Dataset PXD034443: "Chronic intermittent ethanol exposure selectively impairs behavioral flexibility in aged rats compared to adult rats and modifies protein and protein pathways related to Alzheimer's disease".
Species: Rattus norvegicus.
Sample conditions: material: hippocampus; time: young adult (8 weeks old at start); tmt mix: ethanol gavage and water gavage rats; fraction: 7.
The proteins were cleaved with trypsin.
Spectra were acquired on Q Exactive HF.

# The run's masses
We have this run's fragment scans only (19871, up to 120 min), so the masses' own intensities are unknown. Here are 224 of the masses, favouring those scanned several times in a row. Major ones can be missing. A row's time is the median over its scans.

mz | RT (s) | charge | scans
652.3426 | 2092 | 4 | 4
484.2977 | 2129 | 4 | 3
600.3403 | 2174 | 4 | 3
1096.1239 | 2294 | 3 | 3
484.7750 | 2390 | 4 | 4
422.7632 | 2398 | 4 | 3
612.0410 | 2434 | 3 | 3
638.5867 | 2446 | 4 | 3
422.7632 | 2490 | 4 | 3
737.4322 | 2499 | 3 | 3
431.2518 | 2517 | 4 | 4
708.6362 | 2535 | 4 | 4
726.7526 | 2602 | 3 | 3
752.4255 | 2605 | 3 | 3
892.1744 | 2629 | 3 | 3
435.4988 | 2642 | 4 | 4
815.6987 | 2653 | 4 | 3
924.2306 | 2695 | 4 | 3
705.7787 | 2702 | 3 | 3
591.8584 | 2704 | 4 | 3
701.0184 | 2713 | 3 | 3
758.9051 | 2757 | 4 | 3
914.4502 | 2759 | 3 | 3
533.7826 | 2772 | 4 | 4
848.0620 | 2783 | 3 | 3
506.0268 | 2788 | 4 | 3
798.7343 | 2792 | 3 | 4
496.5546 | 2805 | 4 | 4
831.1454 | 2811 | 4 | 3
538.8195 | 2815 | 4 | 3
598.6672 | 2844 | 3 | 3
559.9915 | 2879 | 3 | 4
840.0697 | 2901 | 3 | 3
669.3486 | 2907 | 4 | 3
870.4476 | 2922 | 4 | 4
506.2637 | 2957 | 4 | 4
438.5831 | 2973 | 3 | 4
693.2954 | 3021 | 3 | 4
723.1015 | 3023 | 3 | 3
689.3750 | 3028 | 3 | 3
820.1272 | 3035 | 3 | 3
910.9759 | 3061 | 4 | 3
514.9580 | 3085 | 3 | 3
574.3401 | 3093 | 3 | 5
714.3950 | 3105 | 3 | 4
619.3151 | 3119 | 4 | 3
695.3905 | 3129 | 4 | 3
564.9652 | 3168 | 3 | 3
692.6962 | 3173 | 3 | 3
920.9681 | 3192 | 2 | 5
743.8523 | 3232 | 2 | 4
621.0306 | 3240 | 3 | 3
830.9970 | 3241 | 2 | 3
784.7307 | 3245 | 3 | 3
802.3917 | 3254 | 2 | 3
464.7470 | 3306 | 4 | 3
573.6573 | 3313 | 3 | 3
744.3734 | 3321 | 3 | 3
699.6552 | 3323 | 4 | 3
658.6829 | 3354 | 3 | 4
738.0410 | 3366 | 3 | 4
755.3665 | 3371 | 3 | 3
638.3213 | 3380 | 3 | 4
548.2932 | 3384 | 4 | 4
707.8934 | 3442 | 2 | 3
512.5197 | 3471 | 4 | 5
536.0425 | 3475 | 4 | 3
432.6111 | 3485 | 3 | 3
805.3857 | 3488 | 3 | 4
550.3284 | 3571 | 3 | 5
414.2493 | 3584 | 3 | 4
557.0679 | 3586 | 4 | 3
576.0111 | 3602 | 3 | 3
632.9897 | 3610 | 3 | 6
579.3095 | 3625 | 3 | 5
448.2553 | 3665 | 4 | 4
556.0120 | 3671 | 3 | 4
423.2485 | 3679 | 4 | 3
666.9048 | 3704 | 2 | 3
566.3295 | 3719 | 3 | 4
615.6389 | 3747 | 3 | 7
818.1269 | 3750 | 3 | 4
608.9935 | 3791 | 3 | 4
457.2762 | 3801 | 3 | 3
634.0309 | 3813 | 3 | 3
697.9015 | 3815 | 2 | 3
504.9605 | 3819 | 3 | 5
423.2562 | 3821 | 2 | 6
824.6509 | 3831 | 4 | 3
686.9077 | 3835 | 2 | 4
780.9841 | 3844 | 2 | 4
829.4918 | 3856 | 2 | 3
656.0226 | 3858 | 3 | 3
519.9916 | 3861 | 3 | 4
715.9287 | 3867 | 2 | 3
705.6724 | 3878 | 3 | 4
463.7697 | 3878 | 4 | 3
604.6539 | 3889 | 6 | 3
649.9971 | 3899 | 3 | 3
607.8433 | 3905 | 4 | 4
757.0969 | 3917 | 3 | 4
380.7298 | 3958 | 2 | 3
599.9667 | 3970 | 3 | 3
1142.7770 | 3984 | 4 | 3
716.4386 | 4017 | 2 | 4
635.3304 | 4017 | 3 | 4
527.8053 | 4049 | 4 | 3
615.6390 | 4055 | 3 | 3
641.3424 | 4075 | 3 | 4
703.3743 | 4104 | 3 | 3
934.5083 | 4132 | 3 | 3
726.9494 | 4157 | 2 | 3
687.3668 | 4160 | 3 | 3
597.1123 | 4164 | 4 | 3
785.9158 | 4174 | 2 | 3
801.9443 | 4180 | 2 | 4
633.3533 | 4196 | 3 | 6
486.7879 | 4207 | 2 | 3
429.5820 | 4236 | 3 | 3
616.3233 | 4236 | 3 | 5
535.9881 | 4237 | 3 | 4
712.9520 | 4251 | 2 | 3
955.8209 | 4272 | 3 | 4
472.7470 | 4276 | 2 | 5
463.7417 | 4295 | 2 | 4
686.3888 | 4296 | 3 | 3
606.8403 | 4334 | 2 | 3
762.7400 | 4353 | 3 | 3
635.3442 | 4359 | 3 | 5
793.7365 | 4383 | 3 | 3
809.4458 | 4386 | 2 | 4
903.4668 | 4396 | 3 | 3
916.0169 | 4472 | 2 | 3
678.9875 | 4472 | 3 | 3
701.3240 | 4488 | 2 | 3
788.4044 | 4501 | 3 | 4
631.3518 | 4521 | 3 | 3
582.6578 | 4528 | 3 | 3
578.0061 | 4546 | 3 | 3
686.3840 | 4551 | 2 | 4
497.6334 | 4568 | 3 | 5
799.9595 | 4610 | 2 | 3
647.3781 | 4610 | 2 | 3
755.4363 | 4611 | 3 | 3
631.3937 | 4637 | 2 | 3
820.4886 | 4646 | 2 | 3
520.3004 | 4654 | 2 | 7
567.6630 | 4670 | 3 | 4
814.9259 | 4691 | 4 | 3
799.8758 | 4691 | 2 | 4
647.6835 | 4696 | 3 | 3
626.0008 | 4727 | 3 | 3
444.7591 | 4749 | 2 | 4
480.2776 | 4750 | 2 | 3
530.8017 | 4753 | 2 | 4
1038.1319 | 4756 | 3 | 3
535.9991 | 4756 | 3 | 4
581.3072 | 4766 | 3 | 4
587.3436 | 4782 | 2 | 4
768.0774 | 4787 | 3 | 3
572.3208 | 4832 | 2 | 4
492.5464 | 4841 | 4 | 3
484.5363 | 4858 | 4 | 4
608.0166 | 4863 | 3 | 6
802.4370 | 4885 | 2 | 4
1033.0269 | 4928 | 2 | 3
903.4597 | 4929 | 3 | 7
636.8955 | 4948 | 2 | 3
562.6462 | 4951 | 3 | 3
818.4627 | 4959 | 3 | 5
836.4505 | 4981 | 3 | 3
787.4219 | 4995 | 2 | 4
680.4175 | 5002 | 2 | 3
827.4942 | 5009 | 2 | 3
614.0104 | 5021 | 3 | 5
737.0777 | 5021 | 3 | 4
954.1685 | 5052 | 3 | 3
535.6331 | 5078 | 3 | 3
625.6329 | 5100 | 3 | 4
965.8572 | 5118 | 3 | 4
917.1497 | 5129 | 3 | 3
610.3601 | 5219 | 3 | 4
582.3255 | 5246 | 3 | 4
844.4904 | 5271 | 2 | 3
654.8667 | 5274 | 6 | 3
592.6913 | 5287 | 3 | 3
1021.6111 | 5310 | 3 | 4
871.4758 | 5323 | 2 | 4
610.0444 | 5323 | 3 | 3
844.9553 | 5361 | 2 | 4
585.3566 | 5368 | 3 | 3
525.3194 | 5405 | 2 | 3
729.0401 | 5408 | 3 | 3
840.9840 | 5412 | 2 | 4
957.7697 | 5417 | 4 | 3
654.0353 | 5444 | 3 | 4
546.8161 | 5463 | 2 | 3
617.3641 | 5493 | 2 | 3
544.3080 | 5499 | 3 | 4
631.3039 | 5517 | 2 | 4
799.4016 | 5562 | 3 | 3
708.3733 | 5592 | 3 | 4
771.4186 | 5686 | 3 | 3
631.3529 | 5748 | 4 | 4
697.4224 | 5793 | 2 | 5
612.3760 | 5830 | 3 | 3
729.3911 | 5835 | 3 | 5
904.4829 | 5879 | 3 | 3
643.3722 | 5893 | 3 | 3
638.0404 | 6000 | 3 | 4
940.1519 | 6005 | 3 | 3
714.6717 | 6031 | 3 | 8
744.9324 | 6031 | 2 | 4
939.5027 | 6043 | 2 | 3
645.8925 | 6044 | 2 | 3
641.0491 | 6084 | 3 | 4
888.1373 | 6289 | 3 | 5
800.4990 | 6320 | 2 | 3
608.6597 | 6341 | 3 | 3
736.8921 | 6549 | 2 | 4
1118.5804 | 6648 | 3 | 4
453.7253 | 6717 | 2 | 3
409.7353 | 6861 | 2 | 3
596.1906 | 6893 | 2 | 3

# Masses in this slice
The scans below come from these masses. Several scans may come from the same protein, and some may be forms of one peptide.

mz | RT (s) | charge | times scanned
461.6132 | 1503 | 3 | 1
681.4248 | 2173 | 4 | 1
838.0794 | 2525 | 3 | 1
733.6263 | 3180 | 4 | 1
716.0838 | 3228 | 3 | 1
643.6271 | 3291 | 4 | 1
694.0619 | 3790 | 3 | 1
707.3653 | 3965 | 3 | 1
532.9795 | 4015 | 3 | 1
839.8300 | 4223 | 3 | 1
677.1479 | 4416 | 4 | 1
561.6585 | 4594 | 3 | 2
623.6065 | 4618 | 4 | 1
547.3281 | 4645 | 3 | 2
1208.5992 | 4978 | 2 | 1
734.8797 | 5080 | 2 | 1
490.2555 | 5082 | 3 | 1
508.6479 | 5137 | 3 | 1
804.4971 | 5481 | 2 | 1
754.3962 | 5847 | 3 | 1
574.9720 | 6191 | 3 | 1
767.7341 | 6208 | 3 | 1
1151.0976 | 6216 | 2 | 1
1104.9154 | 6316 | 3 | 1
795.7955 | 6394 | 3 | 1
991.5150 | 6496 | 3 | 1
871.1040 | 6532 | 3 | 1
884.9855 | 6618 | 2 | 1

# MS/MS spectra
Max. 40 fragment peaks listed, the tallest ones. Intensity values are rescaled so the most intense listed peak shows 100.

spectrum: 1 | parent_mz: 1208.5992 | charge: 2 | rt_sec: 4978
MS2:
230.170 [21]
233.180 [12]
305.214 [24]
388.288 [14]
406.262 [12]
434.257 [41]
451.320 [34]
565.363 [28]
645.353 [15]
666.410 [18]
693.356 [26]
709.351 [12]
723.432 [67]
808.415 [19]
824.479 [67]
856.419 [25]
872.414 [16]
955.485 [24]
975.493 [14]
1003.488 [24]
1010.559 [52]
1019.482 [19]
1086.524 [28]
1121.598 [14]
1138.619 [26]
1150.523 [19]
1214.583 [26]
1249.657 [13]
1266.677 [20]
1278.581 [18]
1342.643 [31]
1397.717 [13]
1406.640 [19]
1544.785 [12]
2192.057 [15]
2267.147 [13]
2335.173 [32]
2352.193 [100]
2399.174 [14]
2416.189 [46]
Top candidate: [+304.2071]-EM[+15.9949]QYFMQQWTGTNK[+304.2071]
ID confidence: 0.99
Source protein: Microtubule-associated protein 1B (Map1b, P15205)
What each peak is:
305.214 cleaved tag
406.262 a1
434.257 b1
451.320 y1
565.363 y2
645.353 b3-CH4SO
666.410 y3
709.351 b3
723.432 y4
808.415 b4-CH4SO
824.479 y5
872.414 b4
955.485 b5-CH4SO
1010.559 y6
1019.482 b5
1086.524 b6-CH4SO
1121.598 y7-NH3
1138.619 y7
1150.523 b6
1214.583 b7-CH4SO
1249.657 y8-NH3
1266.677 y8
1278.581 b7
1342.643 b8-CH4SO
1397.717 y9
1406.640 b8
1544.785 y10
2416.189 precursor

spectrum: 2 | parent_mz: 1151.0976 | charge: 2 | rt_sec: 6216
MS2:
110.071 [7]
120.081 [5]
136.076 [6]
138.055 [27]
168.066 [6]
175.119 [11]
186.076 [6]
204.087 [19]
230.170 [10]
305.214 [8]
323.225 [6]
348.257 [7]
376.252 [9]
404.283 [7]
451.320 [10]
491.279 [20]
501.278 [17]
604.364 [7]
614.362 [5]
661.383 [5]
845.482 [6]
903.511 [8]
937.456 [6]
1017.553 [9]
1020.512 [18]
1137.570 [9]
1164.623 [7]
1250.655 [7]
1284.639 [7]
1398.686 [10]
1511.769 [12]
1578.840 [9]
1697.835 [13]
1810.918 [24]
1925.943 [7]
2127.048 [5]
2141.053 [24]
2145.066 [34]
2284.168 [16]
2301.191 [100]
Top candidate: [+304.2071]-ADLGELNFSLC[+57.0215]YLPTAGR
ID confidence: 0.99
Source protein: Synaptotagmin III, isoform CRA_a (Syt3, A6JAN7)
What each peak is:
120.081 F immonium
136.076 Y immonium
175.119 y1
305.214 cleaved tag
348.257 a1
376.252 b1
491.279 b2
501.278 y5
604.364 b3
614.362 y6
661.383 b4
903.511 b6
937.456 y8
1017.553 b7
1137.570 y10
1164.623 b8
1284.639 y11
1398.686 y12
1511.769 y13
1697.835 y15
1810.918 y16
1925.943 y17
2301.191 precursor

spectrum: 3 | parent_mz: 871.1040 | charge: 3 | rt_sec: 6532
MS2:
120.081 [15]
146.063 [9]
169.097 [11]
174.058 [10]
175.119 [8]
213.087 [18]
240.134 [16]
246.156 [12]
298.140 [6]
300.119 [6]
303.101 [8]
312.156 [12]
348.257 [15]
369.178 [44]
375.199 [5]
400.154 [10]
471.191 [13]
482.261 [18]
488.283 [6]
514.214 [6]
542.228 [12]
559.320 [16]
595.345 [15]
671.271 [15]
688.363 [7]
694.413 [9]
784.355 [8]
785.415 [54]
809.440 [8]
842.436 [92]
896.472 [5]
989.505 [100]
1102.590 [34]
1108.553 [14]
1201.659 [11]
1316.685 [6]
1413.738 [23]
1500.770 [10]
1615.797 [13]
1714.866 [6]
Top candidate: [+42.0106]-MEPAAEILVDSPDVIFGPEAIEAR
ID confidence: 0.99
Source protein: Inositol-3-phosphate synthase 1 (Isyna1, Q6AYK3)
What each peak is:
120.081 F immonium
146.063 a1
169.097 int. PA
174.058 b1
175.119 y1
213.087 int. PD
240.134 int. PAA
246.156 y2
298.140 int. EPA
300.119 int. DSP
303.101 b2
312.156 int. PDV
369.178 int. EPAA
375.199 y3
400.154 b3
471.191 b4
482.261 int. PAAEI
488.283 y4
542.228 b5
559.320 y5
595.345 int. PAAEIL
671.271 b6
688.363 y6
784.355 b7
785.415 y7
842.436 y8
989.505 y9
1102.590 y10
1201.659 y11
1316.685 y12
1413.738 y13
1500.770 y14
1615.797 y15
1714.866 y16

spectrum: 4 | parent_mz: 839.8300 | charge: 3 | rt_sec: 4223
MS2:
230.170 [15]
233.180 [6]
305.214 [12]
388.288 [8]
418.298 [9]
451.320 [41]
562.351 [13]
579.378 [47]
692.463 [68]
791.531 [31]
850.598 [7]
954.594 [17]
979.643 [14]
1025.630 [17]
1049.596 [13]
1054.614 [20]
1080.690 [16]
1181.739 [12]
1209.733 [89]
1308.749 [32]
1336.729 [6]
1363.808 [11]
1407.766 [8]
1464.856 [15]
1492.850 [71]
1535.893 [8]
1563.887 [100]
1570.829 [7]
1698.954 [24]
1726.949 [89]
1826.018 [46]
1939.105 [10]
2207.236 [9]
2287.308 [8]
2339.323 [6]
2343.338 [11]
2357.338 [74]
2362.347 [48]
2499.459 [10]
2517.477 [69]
Top candidate: [+304.2071]-LK[+304.2071]ETEPGEAYVIQK[+304.2071]
ID confidence: 0.99
Source protein: Microtubule-associated protein 1B (Map1b, P15205)
What each peak is:
305.214 cleaved tag
418.298 b1
451.320 y1
562.351 y2-NH3
579.378 y2
692.463 y3
791.531 y4
850.598 b2
954.594 y5
979.643 b3
1025.630 y6
1080.690 b4
1181.739 a5
1209.733 b5
1308.749 y9
1363.808 b7
1464.856 a8
1492.850 b8
1535.893 a9
1563.887 b9
1698.954 a10
1726.949 b10
1826.018 b11
1939.105 b12
2517.477 precursor

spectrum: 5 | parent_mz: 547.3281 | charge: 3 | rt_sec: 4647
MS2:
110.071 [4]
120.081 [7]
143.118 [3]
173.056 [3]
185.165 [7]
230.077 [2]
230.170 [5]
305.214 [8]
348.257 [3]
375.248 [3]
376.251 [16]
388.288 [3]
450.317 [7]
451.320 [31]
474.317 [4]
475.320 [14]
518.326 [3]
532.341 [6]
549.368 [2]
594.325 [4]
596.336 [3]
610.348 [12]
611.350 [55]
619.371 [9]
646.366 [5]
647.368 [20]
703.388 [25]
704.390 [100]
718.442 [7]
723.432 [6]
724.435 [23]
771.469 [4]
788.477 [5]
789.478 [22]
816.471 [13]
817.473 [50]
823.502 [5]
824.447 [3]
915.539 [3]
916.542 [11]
Top candidate: [+304.2071]-AVGDGIVLC[+57.0215]K[+304.2071]
ID confidence: 0.99
Source protein: Plastin-3 (Pls3, Q63598)
What each peak is:
173.056 int. GD
230.077 int. GDG
305.214 cleaved tag
348.257 a1
376.251 b1
451.320 y1
475.320 b2
532.341 b3
594.325 y2-NH3
611.350 y2
619.371 a4
647.368 b4
704.390 b5
724.435 y3
789.478 a6
817.473 b6
823.502 y4
916.542 b7

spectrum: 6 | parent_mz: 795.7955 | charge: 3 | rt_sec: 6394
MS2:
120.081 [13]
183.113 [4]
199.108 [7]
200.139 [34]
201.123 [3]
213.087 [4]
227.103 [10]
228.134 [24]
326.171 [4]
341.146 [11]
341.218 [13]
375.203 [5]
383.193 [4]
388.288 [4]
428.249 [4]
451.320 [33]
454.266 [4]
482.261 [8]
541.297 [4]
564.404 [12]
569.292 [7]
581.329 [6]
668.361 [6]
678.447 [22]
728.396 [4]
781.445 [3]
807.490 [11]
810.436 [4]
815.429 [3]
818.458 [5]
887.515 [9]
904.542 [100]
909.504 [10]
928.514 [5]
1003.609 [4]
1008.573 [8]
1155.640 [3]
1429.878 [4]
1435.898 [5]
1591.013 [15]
Top candidate: NLISPDLGVVFLNVPENLK[+304.2071]
ID confidence: 0.99
Source protein: Microtubule-associated protein 1B (Map1b, P15205)
What each peak is:
120.081 F immonium
183.113 int. IS-H2O
199.108 int. PE-CO
200.139 a2
201.123 int. IS
213.087 int. PD
227.103 int. PE
228.134 b2
326.171 int. PDL
341.146 int. PEN
341.218 b3
375.203 int. FLN
383.193 int. PDLG
428.249 b4
451.320 y1
482.261 int. PDLGV
564.404 y2
581.329 int. PDLGVV
678.447 y3
807.490 y4
810.436 b8
887.515 y5-NH3
904.542 y5
909.504 b9
1003.609 y6
1008.573 b10
1155.640 b11

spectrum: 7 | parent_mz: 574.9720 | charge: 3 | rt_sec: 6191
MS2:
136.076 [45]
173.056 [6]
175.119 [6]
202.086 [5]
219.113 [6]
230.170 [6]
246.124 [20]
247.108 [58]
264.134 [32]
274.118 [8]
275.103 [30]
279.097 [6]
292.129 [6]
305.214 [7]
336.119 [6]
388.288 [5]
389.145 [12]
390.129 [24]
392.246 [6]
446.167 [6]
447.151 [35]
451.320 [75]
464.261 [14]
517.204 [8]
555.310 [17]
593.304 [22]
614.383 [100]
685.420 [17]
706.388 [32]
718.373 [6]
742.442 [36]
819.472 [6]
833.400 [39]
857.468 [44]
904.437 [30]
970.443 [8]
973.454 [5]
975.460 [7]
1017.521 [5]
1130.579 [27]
Top candidate: [+304.2071]-SYYDAILEAAFR
ID confidence: 0.99
Source protein: UDP-glucose:glycoprotein glucosyltransferase 1 (Uggt1, Q9JLA3)
What each peak is:
136.076 Y immonium
175.119 y1
305.214 cleaved tag
392.246 b1
464.261 y4
555.310 b2
593.304 y5
706.388 y6
718.373 b3
819.472 y7
833.400 b4
904.437 b5
1017.521 b6

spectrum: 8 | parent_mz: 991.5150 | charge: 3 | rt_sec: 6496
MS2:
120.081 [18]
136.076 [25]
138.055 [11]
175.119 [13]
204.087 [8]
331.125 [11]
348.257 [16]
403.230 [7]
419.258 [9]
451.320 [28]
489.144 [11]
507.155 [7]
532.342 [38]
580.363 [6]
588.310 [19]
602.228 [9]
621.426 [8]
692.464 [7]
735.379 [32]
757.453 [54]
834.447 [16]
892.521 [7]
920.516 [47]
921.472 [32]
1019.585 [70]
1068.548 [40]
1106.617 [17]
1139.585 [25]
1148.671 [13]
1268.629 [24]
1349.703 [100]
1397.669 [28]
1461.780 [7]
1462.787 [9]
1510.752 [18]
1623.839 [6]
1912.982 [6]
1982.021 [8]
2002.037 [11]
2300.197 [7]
Top candidate: [+304.2071]-NLPQYVSNELLEEAFSVFGQVER
ID confidence: 0.99
Source protein: Non-POU domain-containing octamer-binding protein (Nono, Q5FVM4)
What each peak is:
120.081 F immonium
136.076 Y immonium
175.119 y1
331.125 int. SNE
403.230 y3
419.258 b1
532.342 b2
588.310 y5
735.379 y6
757.453 b4
834.447 y7
892.521 a5
920.516 b5
921.472 y8
1019.585 b6
1068.548 y9
1106.617 b7
1139.585 y10
1268.629 y11
1349.703 b9
1397.669 y12
1462.787 b10
1510.752 y13
1623.839 y14

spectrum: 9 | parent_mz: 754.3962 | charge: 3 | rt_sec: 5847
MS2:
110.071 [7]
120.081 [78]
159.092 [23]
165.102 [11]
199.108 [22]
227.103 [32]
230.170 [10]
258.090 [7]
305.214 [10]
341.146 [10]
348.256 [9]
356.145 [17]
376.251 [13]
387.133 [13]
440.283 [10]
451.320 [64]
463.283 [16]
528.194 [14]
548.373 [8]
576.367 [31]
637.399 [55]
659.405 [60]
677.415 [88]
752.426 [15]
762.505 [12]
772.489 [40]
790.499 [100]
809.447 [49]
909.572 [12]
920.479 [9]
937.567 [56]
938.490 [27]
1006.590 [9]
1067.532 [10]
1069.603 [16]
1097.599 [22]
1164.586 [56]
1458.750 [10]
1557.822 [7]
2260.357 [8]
Top candidate: [+304.2071]-ASLTLFC[+57.0215]PEEGDWK[+304.2071]
ID confidence: 0.99
Source protein: Microtubule-associated protein 1B (Map1b, P15205)
What each peak is:
120.081 F immonium
159.092 W immonium
199.108 int. PE-CO
227.103 int. PE
258.090 int. C[+57.0215]P
305.214 cleaved tag
348.256 a1
356.145 int. PEE
376.251 b1
387.133 int. C[+57.0215]PE
451.320 y1
463.283 b2
528.194 int. PEEGD
548.373 a3
576.367 b3
637.399 y2
659.405 b4-H2O
677.415 b4
752.426 y3
762.505 a5
772.489 b5-H2O
790.499 b5
809.447 y4
909.572 a6
920.479 y5-H2O
937.567 b6
938.490 y5
1067.532 y6
1069.603 a7
1097.599 b7
1164.586 y7

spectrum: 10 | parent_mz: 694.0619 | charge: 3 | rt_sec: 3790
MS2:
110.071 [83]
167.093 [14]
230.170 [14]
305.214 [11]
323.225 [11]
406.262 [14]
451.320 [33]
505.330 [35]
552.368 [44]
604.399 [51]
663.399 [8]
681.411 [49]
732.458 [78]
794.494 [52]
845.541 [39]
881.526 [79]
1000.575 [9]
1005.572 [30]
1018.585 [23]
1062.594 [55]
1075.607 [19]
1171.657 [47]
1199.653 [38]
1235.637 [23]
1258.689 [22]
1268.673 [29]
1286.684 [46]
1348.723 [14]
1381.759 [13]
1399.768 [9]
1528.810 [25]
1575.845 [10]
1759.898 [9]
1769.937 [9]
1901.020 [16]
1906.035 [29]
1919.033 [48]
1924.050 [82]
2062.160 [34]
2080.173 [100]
Top candidate: [+304.2071]-TVVQLC[+57.0215]GHSLETK[+304.2071]
ID confidence: 0.99
Source protein: E3 ubiquitin-protein ligase (Ubr1, D5MTG9)
What each peak is:
110.071 H immonium
305.214 cleaved tag
406.262 b1
451.320 y1
505.330 b2
552.368 y2
604.399 b3
663.399 y3-H2O
681.411 y3
732.458 b4
794.494 y4
845.541 b5
881.526 y5
1000.575 y6-H2O
1005.572 b6
1018.585 y6
1062.594 b7
1075.607 y7
1171.657 a8
1199.653 b8
1235.637 y8
1258.689 a9
1268.673 b9-H2O
1286.684 b9
1348.723 y9
1381.759 b10-H2O
1399.768 b10
1528.810 b11
1575.845 y11
2080.173 precursor

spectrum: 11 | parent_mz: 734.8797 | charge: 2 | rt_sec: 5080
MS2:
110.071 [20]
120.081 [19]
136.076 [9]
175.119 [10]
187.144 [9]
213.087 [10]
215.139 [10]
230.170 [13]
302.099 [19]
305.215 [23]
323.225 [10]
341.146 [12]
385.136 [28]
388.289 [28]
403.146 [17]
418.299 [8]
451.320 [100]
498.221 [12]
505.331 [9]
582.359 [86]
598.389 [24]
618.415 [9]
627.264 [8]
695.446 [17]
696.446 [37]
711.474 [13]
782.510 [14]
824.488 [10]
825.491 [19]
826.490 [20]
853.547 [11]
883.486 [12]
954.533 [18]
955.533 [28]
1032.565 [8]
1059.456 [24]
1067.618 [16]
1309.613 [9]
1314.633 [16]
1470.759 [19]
Top candidate: DGETLEELMK[+304.2071]
ID confidence: 0.99
Source protein: Plastin-3 (Pls3, Q63598)
What each peak is:
302.099 b3
305.215 cleaved tag
385.136 b4-H2O
403.146 b4
451.320 y1
498.221 b5-H2O
582.359 y2
627.264 b6-H2O
695.446 y3
824.488 y4

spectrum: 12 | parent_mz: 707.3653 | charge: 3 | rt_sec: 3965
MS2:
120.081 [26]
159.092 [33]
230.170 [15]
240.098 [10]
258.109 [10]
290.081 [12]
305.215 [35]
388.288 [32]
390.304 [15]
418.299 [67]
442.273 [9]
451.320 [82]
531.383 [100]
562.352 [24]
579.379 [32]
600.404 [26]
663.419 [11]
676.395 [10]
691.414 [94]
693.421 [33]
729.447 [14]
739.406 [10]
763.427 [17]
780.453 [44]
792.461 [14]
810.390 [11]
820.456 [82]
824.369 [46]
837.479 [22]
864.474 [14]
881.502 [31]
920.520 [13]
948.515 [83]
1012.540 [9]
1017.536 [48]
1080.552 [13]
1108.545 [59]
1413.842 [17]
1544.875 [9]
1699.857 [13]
Top candidate: [+304.2071]-ILC[+57.0215]EQC[+57.0215]MTSNQK[+304.2071]
ID confidence: 0.99
Source protein: GATA zinc finger domain containing 2B (Gatad2b, A0A0G2JZR6)
What each peak is:
240.098 int. EQ-H2O
258.109 int. EQ
290.081 int. C[+57.0215]E
305.215 cleaved tag
390.304 a1
418.299 b1
451.320 y1
531.383 b2
562.352 y2-NH3
579.379 y2
663.419 a3
676.395 y3-NH3
691.414 b3
693.421 y3
763.427 y4-NH3
780.453 y4
792.461 a4
820.456 b4
864.474 y5-NH3
881.502 y5
920.520 a5
948.515 b5
1012.540 y6
1080.552 a6
1108.545 b6

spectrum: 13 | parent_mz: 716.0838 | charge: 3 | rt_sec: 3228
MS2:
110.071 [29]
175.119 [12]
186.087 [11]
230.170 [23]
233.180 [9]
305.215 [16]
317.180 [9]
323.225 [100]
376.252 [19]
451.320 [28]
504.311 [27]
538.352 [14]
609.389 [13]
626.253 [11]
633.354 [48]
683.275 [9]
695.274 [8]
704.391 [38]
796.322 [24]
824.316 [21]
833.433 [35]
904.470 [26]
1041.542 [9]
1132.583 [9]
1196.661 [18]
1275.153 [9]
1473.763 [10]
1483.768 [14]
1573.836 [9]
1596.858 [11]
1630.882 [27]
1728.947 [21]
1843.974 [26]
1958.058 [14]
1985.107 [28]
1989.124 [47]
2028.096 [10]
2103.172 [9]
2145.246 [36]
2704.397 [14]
Top candidate: [+304.2071]-K[+304.2071]C[+57.0215]PSDTEGLVK[+304.2071]
ID confidence: 0.90
Source protein: Myelin protein zero-like protein 1 (Mpzl1, Q6AYT8)
What each peak is:
305.215 cleaved tag
451.320 y1
1196.661 b5
1483.768 b8
1596.858 b9

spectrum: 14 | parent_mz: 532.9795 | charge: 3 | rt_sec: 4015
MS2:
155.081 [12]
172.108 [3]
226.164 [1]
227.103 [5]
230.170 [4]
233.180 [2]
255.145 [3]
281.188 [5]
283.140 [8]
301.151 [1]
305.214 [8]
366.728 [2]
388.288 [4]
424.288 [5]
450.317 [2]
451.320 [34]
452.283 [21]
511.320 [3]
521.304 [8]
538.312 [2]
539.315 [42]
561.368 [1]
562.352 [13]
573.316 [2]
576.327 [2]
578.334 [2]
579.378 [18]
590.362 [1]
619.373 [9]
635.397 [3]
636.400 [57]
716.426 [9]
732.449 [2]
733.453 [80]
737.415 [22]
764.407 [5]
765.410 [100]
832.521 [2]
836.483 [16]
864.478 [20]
Top candidate: [+304.2071]-FSPEVPGQK[+304.2071]
ID confidence: 0.99
Source protein: Microtubule-associated protein 1B (Map1b, P15205)
What each peak is:
155.081 int. PG
226.164 y1^2
227.103 int. PE
283.140 int. PGQ
305.214 cleaved tag
424.288 a1
451.320 y1
452.283 b1
511.320 a2
521.304 b2-H2O
539.315 b2
561.368 y2-H2O
562.352 y2-NH3
579.378 y2
619.373 y3-NH3
636.400 y3
716.426 y4-NH3
733.453 y4
737.415 a4
765.410 b4
832.521 y5
836.483 a5
864.478 b5

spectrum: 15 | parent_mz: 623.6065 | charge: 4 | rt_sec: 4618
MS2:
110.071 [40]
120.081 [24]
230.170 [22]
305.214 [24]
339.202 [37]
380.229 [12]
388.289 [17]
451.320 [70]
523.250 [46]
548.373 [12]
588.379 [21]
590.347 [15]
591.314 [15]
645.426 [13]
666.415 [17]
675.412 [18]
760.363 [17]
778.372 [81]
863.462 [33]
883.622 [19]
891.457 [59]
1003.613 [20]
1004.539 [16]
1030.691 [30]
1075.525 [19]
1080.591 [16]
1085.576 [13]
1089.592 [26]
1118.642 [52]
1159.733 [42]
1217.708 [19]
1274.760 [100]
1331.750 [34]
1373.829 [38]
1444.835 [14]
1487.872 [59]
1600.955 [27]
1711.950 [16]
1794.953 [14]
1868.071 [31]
Top candidate: [+304.2071]-DCPTGILNVDEFK[+304.2071]K[+304.2071]
ID confidence: 0.99
Source protein: Neuron-specific calcium-binding protein hippocalcin (Hpca, P84076)
What each peak is:
120.081 F immonium
305.214 cleaved tag
451.320 y1
523.250 b2
760.363 b5-H2O
778.372 b5
863.462 a6
883.622 y2
891.457 b6
1004.539 b7
1030.691 y3
1159.733 y4
1274.760 y5
1373.829 y6
1487.872 y7
1600.955 y8

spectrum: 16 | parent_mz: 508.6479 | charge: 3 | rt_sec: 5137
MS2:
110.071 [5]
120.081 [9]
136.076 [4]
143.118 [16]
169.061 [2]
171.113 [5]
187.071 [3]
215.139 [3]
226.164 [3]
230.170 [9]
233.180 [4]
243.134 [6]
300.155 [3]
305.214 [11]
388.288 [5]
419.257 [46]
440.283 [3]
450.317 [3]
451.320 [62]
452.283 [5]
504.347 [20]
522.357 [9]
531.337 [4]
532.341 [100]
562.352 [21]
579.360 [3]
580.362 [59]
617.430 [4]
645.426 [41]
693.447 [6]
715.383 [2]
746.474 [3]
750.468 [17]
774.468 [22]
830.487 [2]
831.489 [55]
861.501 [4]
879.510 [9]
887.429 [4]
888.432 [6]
Top candidate: [+304.2071]-NILEGLEK[+304.2071]
ID confidence: 0.99
Source protein: Microtubule-associated protein 1B (Map1b, P15205)
What each peak is:
143.118 int. GL-CO
169.061 int. EG-H2O
171.113 int. GL
187.071 int. EG
215.139 int. LE-CO
226.164 y1^2
243.134 int. LE
300.155 int. LEG
305.214 cleaved tag
419.257 b1
451.320 y1
504.347 a2
532.341 b2
562.352 y2-H2O
580.362 y2
617.430 a3
645.426 b3
693.447 y3
746.474 a4
750.468 y4
774.468 b4
831.489 b5
861.501 y5-H2O
879.510 y5

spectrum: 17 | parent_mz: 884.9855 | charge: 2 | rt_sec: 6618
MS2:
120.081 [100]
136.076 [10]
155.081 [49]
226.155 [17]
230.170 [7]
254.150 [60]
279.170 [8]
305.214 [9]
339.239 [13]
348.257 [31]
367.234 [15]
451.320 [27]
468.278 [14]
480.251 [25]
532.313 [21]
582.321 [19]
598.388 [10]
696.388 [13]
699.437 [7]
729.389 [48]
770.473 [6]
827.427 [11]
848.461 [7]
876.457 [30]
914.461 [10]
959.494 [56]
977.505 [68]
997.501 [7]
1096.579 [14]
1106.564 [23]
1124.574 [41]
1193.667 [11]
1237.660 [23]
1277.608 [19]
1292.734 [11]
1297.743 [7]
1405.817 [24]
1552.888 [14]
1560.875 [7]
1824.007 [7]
Top candidate: [+304.2071]-YNFFTFLPGVLF
ID confidence: 0.99
Source protein: Phospholipid-transporting ATPase (Atp9a, A0A8I6GI47)
What each peak is:
120.081 F immonium
136.076 Y immonium
155.081 int. PG
254.150 int. PGV
279.170 y2
305.214 cleaved tag
367.234 int. LPGV
468.278 b1
532.313 y5
582.321 b2
729.389 b3
848.461 a4
876.457 b4
959.494 b5-H2O
977.505 b5
1096.579 a6
1106.564 b6-H2O
1124.574 b6
1237.660 b7

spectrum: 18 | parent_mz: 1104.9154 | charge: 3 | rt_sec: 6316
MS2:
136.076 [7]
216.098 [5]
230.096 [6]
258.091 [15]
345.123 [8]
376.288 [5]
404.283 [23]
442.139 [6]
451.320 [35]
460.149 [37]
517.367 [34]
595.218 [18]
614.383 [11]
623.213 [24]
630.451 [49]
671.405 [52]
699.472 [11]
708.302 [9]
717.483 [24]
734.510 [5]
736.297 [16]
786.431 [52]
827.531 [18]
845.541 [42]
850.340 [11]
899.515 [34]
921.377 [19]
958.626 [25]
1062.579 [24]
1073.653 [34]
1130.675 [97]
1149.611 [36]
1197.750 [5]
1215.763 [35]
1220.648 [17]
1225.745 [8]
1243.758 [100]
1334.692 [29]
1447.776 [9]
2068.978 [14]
Top candidate: [+304.2071]-VILSQLDGIPC[+57.0215]SDYINASYIDGYK[+304.2071]
ID confidence: 0.99
Source protein: Receptor-type tyrosine-protein phosphatase epsilon (Ptpre, B2GV87)
What each peak is:
136.076 Y immonium
216.098 int. SQ
230.096 int. PC[+57.0215]-CO
258.091 int. PC[+57.0215]
345.123 int. PC[+57.0215]S
376.288 a1
404.283 b1
451.320 y1
460.149 int. PC[+57.0215]SD
517.367 b2
614.383 y2
623.213 int. PC[+57.0215]SDY
630.451 b3
671.405 y3
699.472 b4-H2O
717.483 b4
736.297 int. PC[+57.0215]SDYI
786.431 y4
827.531 b5-H2O
845.541 b5
899.515 y5
958.626 b6
1062.579 y6
1073.653 b7
1130.675 b8
1149.611 y7
1215.763 a9
1220.648 y8
1225.745 b9-H2O
1243.758 b9
1334.692 y9
1447.776 y10

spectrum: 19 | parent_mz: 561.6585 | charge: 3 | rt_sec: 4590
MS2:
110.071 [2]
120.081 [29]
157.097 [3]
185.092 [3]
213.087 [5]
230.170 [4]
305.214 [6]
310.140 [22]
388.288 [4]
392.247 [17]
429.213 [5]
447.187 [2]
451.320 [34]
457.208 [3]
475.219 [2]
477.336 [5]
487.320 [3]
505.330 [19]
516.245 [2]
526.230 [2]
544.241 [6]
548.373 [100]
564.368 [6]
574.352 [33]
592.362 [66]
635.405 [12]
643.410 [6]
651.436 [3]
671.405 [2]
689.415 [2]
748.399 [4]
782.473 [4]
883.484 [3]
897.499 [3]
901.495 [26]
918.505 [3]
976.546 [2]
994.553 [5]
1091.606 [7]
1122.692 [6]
Top candidate: [+304.2071]-SISPPDFSPK[+304.2071]
ID confidence: 0.99
Source protein: Microtubule-associated protein 1B (Map1b, P15205)
What each peak is:
120.081 F immonium
157.097 int. SP-CO
185.092 int. SP
213.087 int. PD
305.214 cleaved tag
310.140 int. PPD
392.247 b1
447.187 int. PDFS
451.320 y1
457.208 int. PPDF
477.336 a2
487.320 b2-H2O
505.330 b2
544.241 int. PPDFS
548.373 y2
564.368 a3
574.352 b3-H2O
592.362 b3
635.405 y3
671.405 b4-H2O
689.415 b4
782.473 y4
883.484 b6-H2O
897.499 y5
901.495 b6
976.546 y6-H2O
994.553 y6
1091.606 y7

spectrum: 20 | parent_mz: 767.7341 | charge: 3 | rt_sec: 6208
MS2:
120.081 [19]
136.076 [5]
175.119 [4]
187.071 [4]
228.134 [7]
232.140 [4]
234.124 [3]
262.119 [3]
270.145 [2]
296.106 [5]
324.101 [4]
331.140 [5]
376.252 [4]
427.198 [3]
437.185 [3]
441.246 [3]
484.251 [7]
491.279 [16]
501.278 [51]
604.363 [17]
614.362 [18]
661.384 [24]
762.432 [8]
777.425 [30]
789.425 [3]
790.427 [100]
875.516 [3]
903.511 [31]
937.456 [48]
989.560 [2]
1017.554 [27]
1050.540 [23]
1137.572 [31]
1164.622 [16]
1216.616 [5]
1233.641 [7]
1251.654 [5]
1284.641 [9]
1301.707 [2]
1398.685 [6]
The same neutral mass as scan 2, in a different charge state and at about the same time. The peaks in common include scan 2's b8, y1, y5, y6, y8, y10, y11 and y12.
Top candidate: [+304.2071]-ADLGELNFSLC[+57.0215]YLPTAGR
ID confidence: 0.99
Source protein: Synaptotagmin III, isoform CRA_a (Syt3, A6JAN7)
What each peak is:
120.081 F immonium
136.076 Y immonium
175.119 y1
187.071 int. GE
228.134 int. LN
232.140 y2
234.124 int. NF-CO
262.119 int. NF
270.145 int. PTA
296.106 int. C[+57.0215]Y-CO
324.101 int. C[+57.0215]Y
376.252 b1
437.185 int. LC[+57.0215]Y
484.251 y5-NH3
491.279 b2
501.278 y5
604.363 b3
614.362 y6
661.384 b4
762.432 a5
777.425 y7
790.427 b5
875.516 a6
903.511 b6
937.456 y8
989.560 a7
1017.554 b7
1050.540 y9
1137.572 y10
1164.622 b8
1233.641 b9-H2O
1251.654 b9
1284.641 y11
1398.685 y12

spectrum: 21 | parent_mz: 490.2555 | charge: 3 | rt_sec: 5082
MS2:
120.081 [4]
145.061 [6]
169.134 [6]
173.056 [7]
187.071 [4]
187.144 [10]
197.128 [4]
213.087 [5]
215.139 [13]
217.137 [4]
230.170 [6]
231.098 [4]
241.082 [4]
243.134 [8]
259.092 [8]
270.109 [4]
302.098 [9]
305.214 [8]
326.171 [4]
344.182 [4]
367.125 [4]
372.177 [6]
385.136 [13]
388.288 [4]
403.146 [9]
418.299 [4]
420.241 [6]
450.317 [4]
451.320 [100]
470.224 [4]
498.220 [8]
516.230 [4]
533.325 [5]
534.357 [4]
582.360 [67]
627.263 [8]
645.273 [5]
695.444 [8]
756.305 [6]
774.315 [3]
Same neutral mass as scan 11, at another charge and at about the same time. Shared peaks include scan 11's b3, b4, y1, y2 and y3.
Top candidate: DGETLEELMK[+304.2071]
ID confidence: 0.99
Source protein: Plastin-3 (Pls3, Q63598)
What each peak is:
145.061 a2
173.056 b2
187.071 int. GE
187.144 int. TL-CO
197.128 int. TL-H2O
213.087 int. ET-H2O
215.139 int. TL
231.098 int. ET
241.082 int. EE-H2O
243.134 int. LE
259.092 int. EE
302.098 b3
305.214 cleaved tag
326.171 int. ETL-H2O
344.182 int. ETL
372.177 int. LEE
385.136 b4-H2O
403.146 b4
451.320 y1
498.220 b5-H2O
516.230 b5
582.360 y2
627.263 b6-H2O
645.273 b6
695.444 y3
756.305 b7-H2O
774.315 b7

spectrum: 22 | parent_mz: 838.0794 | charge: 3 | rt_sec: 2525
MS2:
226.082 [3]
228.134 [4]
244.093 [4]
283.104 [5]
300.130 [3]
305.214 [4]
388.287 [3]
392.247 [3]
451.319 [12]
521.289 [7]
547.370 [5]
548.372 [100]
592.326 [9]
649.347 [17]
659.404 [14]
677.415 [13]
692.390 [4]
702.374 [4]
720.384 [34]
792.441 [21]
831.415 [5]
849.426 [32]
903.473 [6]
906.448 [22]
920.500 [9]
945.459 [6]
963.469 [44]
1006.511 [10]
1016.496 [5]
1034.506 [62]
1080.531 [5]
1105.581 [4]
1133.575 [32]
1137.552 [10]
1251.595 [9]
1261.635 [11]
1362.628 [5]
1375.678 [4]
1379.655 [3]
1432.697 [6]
Top candidate: [+304.2071]-SEAGAEGGAVQNGC[+57.0215]QDEPK[+304.2071]
ID confidence: 0.99
Source protein: Adenylate cyclase type 9 (Adcy9, M0R5U4)
What each peak is:
228.134 int. VQ
244.093 int. QD
300.130 int. QNG
305.214 cleaved tag
392.247 b1
451.319 y1
521.289 b2
548.372 y2
592.326 b3
649.347 b4
659.404 y3-H2O
677.415 y3
692.390 a5
702.374 b5-H2O
720.384 b5
792.441 y4
831.415 b6-H2O
849.426 b6
903.473 y5-NH3
906.448 b7
920.500 y5
945.459 b8-H2O
963.469 b8
1006.511 a9
1016.496 b9-H2O
1034.506 b9
1080.531 y6
1105.581 a10
1133.575 b10
1137.552 y7
1251.595 y8
1261.635 b11
1362.628 y9-NH3
1375.678 b12
1379.655 y9
1432.697 b13

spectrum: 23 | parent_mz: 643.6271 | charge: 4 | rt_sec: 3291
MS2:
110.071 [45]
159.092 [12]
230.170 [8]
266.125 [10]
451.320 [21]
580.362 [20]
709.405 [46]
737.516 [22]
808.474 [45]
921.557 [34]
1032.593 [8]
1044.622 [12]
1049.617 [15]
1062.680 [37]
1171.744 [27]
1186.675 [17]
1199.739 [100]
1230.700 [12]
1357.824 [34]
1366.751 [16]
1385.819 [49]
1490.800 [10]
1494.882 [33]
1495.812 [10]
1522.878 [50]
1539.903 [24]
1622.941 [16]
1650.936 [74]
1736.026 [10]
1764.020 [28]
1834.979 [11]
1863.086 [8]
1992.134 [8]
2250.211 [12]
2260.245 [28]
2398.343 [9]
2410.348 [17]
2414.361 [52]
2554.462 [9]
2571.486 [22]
Top candidate: [+304.2071]-K[+304.2071]PVEHWHQLVEEK[+304.2071]
ID confidence: 0.99
Source protein: Synaptotagmin III, isoform CRA_a (Syt3, A6JAN7)
What each peak is:
110.071 H immonium
159.092 W immonium
266.125 int. HQ
451.320 y1
580.362 y2
709.405 y3
737.516 b1
808.474 y4
921.557 y5
1032.593 y6-NH3
1049.617 y6
1062.680 b4
1171.744 a5
1186.675 y7
1199.739 b5
1357.824 a6
1385.819 b6
1494.882 a7
1522.878 b7
1622.941 a8
1650.936 b8
1736.026 a9
1764.020 b9
1834.979 y12
1863.086 b10
1992.134 b11
2571.486 precursor

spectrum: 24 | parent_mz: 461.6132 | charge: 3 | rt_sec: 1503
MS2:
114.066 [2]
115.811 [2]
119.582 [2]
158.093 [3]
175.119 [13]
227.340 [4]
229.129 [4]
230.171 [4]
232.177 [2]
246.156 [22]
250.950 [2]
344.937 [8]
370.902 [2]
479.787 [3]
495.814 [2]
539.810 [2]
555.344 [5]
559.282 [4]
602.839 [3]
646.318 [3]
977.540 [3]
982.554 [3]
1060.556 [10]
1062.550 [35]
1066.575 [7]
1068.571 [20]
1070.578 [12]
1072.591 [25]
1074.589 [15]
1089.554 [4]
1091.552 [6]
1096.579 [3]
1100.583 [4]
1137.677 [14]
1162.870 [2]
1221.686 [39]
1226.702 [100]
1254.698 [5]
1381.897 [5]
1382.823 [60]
Top candidate: [+304.2071]-K[+304.2071]SPSEAR
ID confidence: 0.90
Source protein: Microtubule-associated protein 1B (Map1b, P15205)
What each peak is:
158.093 y1-NH3
175.119 y1
229.129 y2-NH3
246.156 y2
495.814 b4-H2O^2
559.282 y5
646.318 y6
1137.677 b5
1382.823 precursor

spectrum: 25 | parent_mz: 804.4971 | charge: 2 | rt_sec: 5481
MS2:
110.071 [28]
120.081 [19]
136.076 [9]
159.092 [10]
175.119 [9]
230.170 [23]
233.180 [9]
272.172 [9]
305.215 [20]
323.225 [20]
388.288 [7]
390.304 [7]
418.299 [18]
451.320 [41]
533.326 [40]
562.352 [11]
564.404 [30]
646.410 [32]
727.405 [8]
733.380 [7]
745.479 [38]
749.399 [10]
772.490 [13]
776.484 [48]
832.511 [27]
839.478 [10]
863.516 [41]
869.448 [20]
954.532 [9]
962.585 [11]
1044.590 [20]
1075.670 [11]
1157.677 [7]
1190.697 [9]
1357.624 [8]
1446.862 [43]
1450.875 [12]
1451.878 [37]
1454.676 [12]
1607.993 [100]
Top candidate: [+304.2071]-LDLVSPDLK[+304.2071]
ID confidence: 0.99
Source protein: Microtubule-actin crosslinking factor 1 (Macf1, M9MMM9)
What each peak is:
305.215 cleaved tag
390.304 a1
418.299 b1
451.320 y1
533.326 b2
564.404 y2
646.410 b3
745.479 b4
776.484 y4
832.511 b5
863.516 y5
962.585 y6
1044.590 b7
1075.670 y7
1157.677 b8
1190.697 y8
1607.993 precursor

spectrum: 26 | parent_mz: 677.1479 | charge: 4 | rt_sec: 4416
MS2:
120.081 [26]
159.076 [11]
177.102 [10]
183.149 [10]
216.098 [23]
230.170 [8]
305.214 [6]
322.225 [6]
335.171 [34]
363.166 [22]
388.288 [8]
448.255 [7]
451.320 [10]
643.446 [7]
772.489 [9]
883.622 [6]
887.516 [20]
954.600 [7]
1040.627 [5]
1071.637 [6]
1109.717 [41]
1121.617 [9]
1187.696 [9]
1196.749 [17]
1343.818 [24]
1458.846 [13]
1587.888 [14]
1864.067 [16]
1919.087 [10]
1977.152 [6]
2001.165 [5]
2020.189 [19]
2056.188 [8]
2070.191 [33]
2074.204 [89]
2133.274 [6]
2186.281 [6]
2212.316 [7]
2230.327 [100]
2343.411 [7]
Top candidate: SAGFIPIK[+304.2071]EDFSPEK[+304.2071]K[+304.2071]
ID confidence: 0.99
Source protein: Microtubule-associated protein 1B (Map1b, P15205)
What each peak is:
120.081 F immonium
159.076 b2
216.098 b3
305.214 cleaved tag
335.171 a4
363.166 b4
451.320 y1
643.446 int. PIK[+304.2071]
772.489 int. PIK[+304.2071]E
883.622 y2
887.516 int. PIK[+304.2071]ED
1109.717 y4
1196.749 y5
1343.818 y6
1458.846 y7
1587.888 y8
2020.189 y9
2133.274 y10
2212.316 y11-H2O
2230.327 y11
2343.411 y12

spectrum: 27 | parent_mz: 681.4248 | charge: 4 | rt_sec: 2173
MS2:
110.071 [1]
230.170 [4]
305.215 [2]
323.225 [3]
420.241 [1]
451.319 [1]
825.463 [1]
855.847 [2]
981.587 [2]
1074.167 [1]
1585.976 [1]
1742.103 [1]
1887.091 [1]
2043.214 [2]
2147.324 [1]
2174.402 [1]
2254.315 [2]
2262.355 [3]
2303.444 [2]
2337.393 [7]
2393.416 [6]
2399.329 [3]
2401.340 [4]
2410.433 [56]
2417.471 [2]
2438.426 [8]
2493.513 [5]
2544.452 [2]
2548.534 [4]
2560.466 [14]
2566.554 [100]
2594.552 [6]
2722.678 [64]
Top candidate: [+304.2071]-DEK[+304.2071]PK[+304.2071]K[+304.2071]EEAK[+304.2071]
ID confidence: 0.90
Source protein: Microtubule-associated protein 1B (Map1b, P15205)
What each peak is:
305.215 cleaved tag
420.241 b1
451.319 y1
981.587 b3
1742.103 y7
2174.402 y8
2303.444 y9
2722.678 precursor

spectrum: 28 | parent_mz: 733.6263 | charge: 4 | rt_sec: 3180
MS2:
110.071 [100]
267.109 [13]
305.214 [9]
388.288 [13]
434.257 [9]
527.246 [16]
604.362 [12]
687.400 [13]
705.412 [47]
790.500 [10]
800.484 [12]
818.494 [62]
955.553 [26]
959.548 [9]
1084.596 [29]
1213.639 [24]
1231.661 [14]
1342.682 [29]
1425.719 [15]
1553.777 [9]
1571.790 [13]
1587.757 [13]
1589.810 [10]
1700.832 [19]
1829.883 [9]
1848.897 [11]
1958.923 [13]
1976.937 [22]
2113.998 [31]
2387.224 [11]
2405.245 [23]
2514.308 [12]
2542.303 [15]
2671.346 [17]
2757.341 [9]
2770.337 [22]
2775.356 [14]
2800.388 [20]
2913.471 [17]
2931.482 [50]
Top candidate: [+304.2071]-ELGTLHEEETQEGSQK[+304.2071]HEEL
ID confidence: 0.99
Source protein: UDP-glucose:glycoprotein glucosyltransferase 1 (Uggt1, Q9JLA3)
What each peak is:
110.071 H immonium
267.109 int. HE
305.214 cleaved tag
434.257 b1
527.246 y4
604.362 b3
687.400 b4-H2O
705.412 b4
790.500 a5
800.484 b5-H2O
818.494 b5
955.553 b6
959.548 y5
1084.596 b7
1213.639 b8
1231.661 y8
1342.682 b9
1425.719 b10-H2O
1553.777 b11-H2O
1571.790 b11
1589.810 y11
1700.832 b12
1829.883 y13-H2O
1958.923 y14-H2O
1976.937 y14
2113.998 y15
2387.224 b16-H2O
2405.245 b16
2514.308 a17
2542.303 b17
2671.346 b18
2800.388 b19
2931.482 precursor

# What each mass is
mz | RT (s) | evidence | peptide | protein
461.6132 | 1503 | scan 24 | [+304.2071]-K[+304.2071]SPSEAR | Map1b
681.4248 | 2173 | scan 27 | [+304.2071]-DEK[+304.2071]PK[+304.2071]K[+304.2071]EEAK[+304.2071] | Map1b
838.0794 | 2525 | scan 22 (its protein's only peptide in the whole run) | [+304.2071]-SEAGAEGGAVQNGC[+57.0215]QDEPK[+304.2071] | Adcy9 (rests on one peptide)
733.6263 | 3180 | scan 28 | [+304.2071]-ELGTLHEEETQEGSQK[+304.2071]HEEL | Uggt1
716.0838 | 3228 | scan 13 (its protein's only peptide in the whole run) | [+304.2071]-K[+304.2071]C[+57.0215]PSDTEGLVK[+304.2071] | Mpzl1 (rests on one peptide)
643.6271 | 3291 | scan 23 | [+304.2071]-K[+304.2071]PVEHWHQLVEEK[+304.2071] | Syt3
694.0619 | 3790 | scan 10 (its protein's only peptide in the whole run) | [+304.2071]-TVVQLC[+57.0215]GHSLETK[+304.2071] | Ubr1 (rests on one peptide)
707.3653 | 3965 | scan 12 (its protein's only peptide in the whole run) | [+304.2071]-ILC[+57.0215]EQC[+57.0215]MTSNQK[+304.2071] | Gatad2b (rests on one peptide)
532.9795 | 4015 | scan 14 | [+304.2071]-FSPEVPGQK[+304.2071] | Map1b
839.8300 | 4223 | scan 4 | [+304.2071]-LK[+304.2071]ETEPGEAYVIQK[+304.2071] | Map1b
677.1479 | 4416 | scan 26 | SAGFIPIK[+304.2071]EDFSPEK[+304.2071]K[+304.2071] | Map1b
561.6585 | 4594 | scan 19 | [+304.2071]-SISPPDFSPK[+304.2071] | Map1b
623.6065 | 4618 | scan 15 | [+304.2071]-DCPTGILNVDEFK[+304.2071]K[+304.2071] | Hpca
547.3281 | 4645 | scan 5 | [+304.2071]-AVGDGIVLC[+57.0215]K[+304.2071] | Pls3
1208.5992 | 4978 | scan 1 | [+304.2071]-EM[+15.9949]QYFMQQWTGTNK[+304.2071] | Map1b
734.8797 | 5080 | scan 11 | DGETLEELMK[+304.2071] | Pls3
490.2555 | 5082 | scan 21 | DGETLEELMK[+304.2071] | Pls3
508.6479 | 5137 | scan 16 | [+304.2071]-NILEGLEK[+304.2071] | Map1b
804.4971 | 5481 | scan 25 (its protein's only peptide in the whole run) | [+304.2071]-LDLVSPDLK[+304.2071] | Macf1 (rests on one peptide)
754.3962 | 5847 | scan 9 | [+304.2071]-ASLTLFC[+57.0215]PEEGDWK[+304.2071] | Map1b
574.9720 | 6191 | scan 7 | [+304.2071]-SYYDAILEAAFR | Uggt1
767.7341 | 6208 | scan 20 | [+304.2071]-ADLGELNFSLC[+57.0215]YLPTAGR | Syt3
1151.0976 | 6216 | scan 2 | [+304.2071]-ADLGELNFSLC[+57.0215]YLPTAGR | Syt3
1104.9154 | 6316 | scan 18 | [+304.2071]-VILSQLDGIPC[+57.0215]SDYINASYIDGYK[+304.2071] | Ptpre
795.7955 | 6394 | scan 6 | NLISPDLGVVFLNVPENLK[+304.2071] | Map1b
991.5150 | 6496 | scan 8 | [+304.2071]-NLPQYVSNELLEEAFSVFGQVER | Nono
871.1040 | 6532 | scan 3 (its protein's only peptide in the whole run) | [+42.0106]-MEPAAEILVDSPDVIFGPEAIEAR | Isyna1 (rests on one peptide)
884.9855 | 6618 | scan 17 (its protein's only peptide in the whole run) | [+304.2071]-YNFFTFLPGVLF | Atp9a (rests on one peptide)

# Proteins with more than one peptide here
- Scans 1, 4, 6, 9, 14, 16, 19, 24, 26 and 27: 10 peptides of Microtubule-associated protein 1B (Map1b, P15205). These scans cover residues 90-98, 184-197, 348-366, 433-446, 497-504, 670-679, 860-873, 1454-1469, 1611-1620 and 2064-2070 of its 2461 residues.
- Scans 2, 20 and 23: 2 peptides of Synaptotagmin III, isoform CRA_a (Syt3, A6JAN7). These scans cover residues 428-445 and 557-569 of its 588 residues.
- Scans 5, 11 and 21: 2 peptides of Plastin-3 (Pls3, Q63598). These scans cover residues 159-168 and 257-266 of its 630 residues.
- Scans 7 and 28: 2 peptides of UDP-glucose:glycoprotein glucosyltransferase 1 (Uggt1, Q9JLA3). These scans cover residues 97-108 and 1532-1551 of its 1551 residues.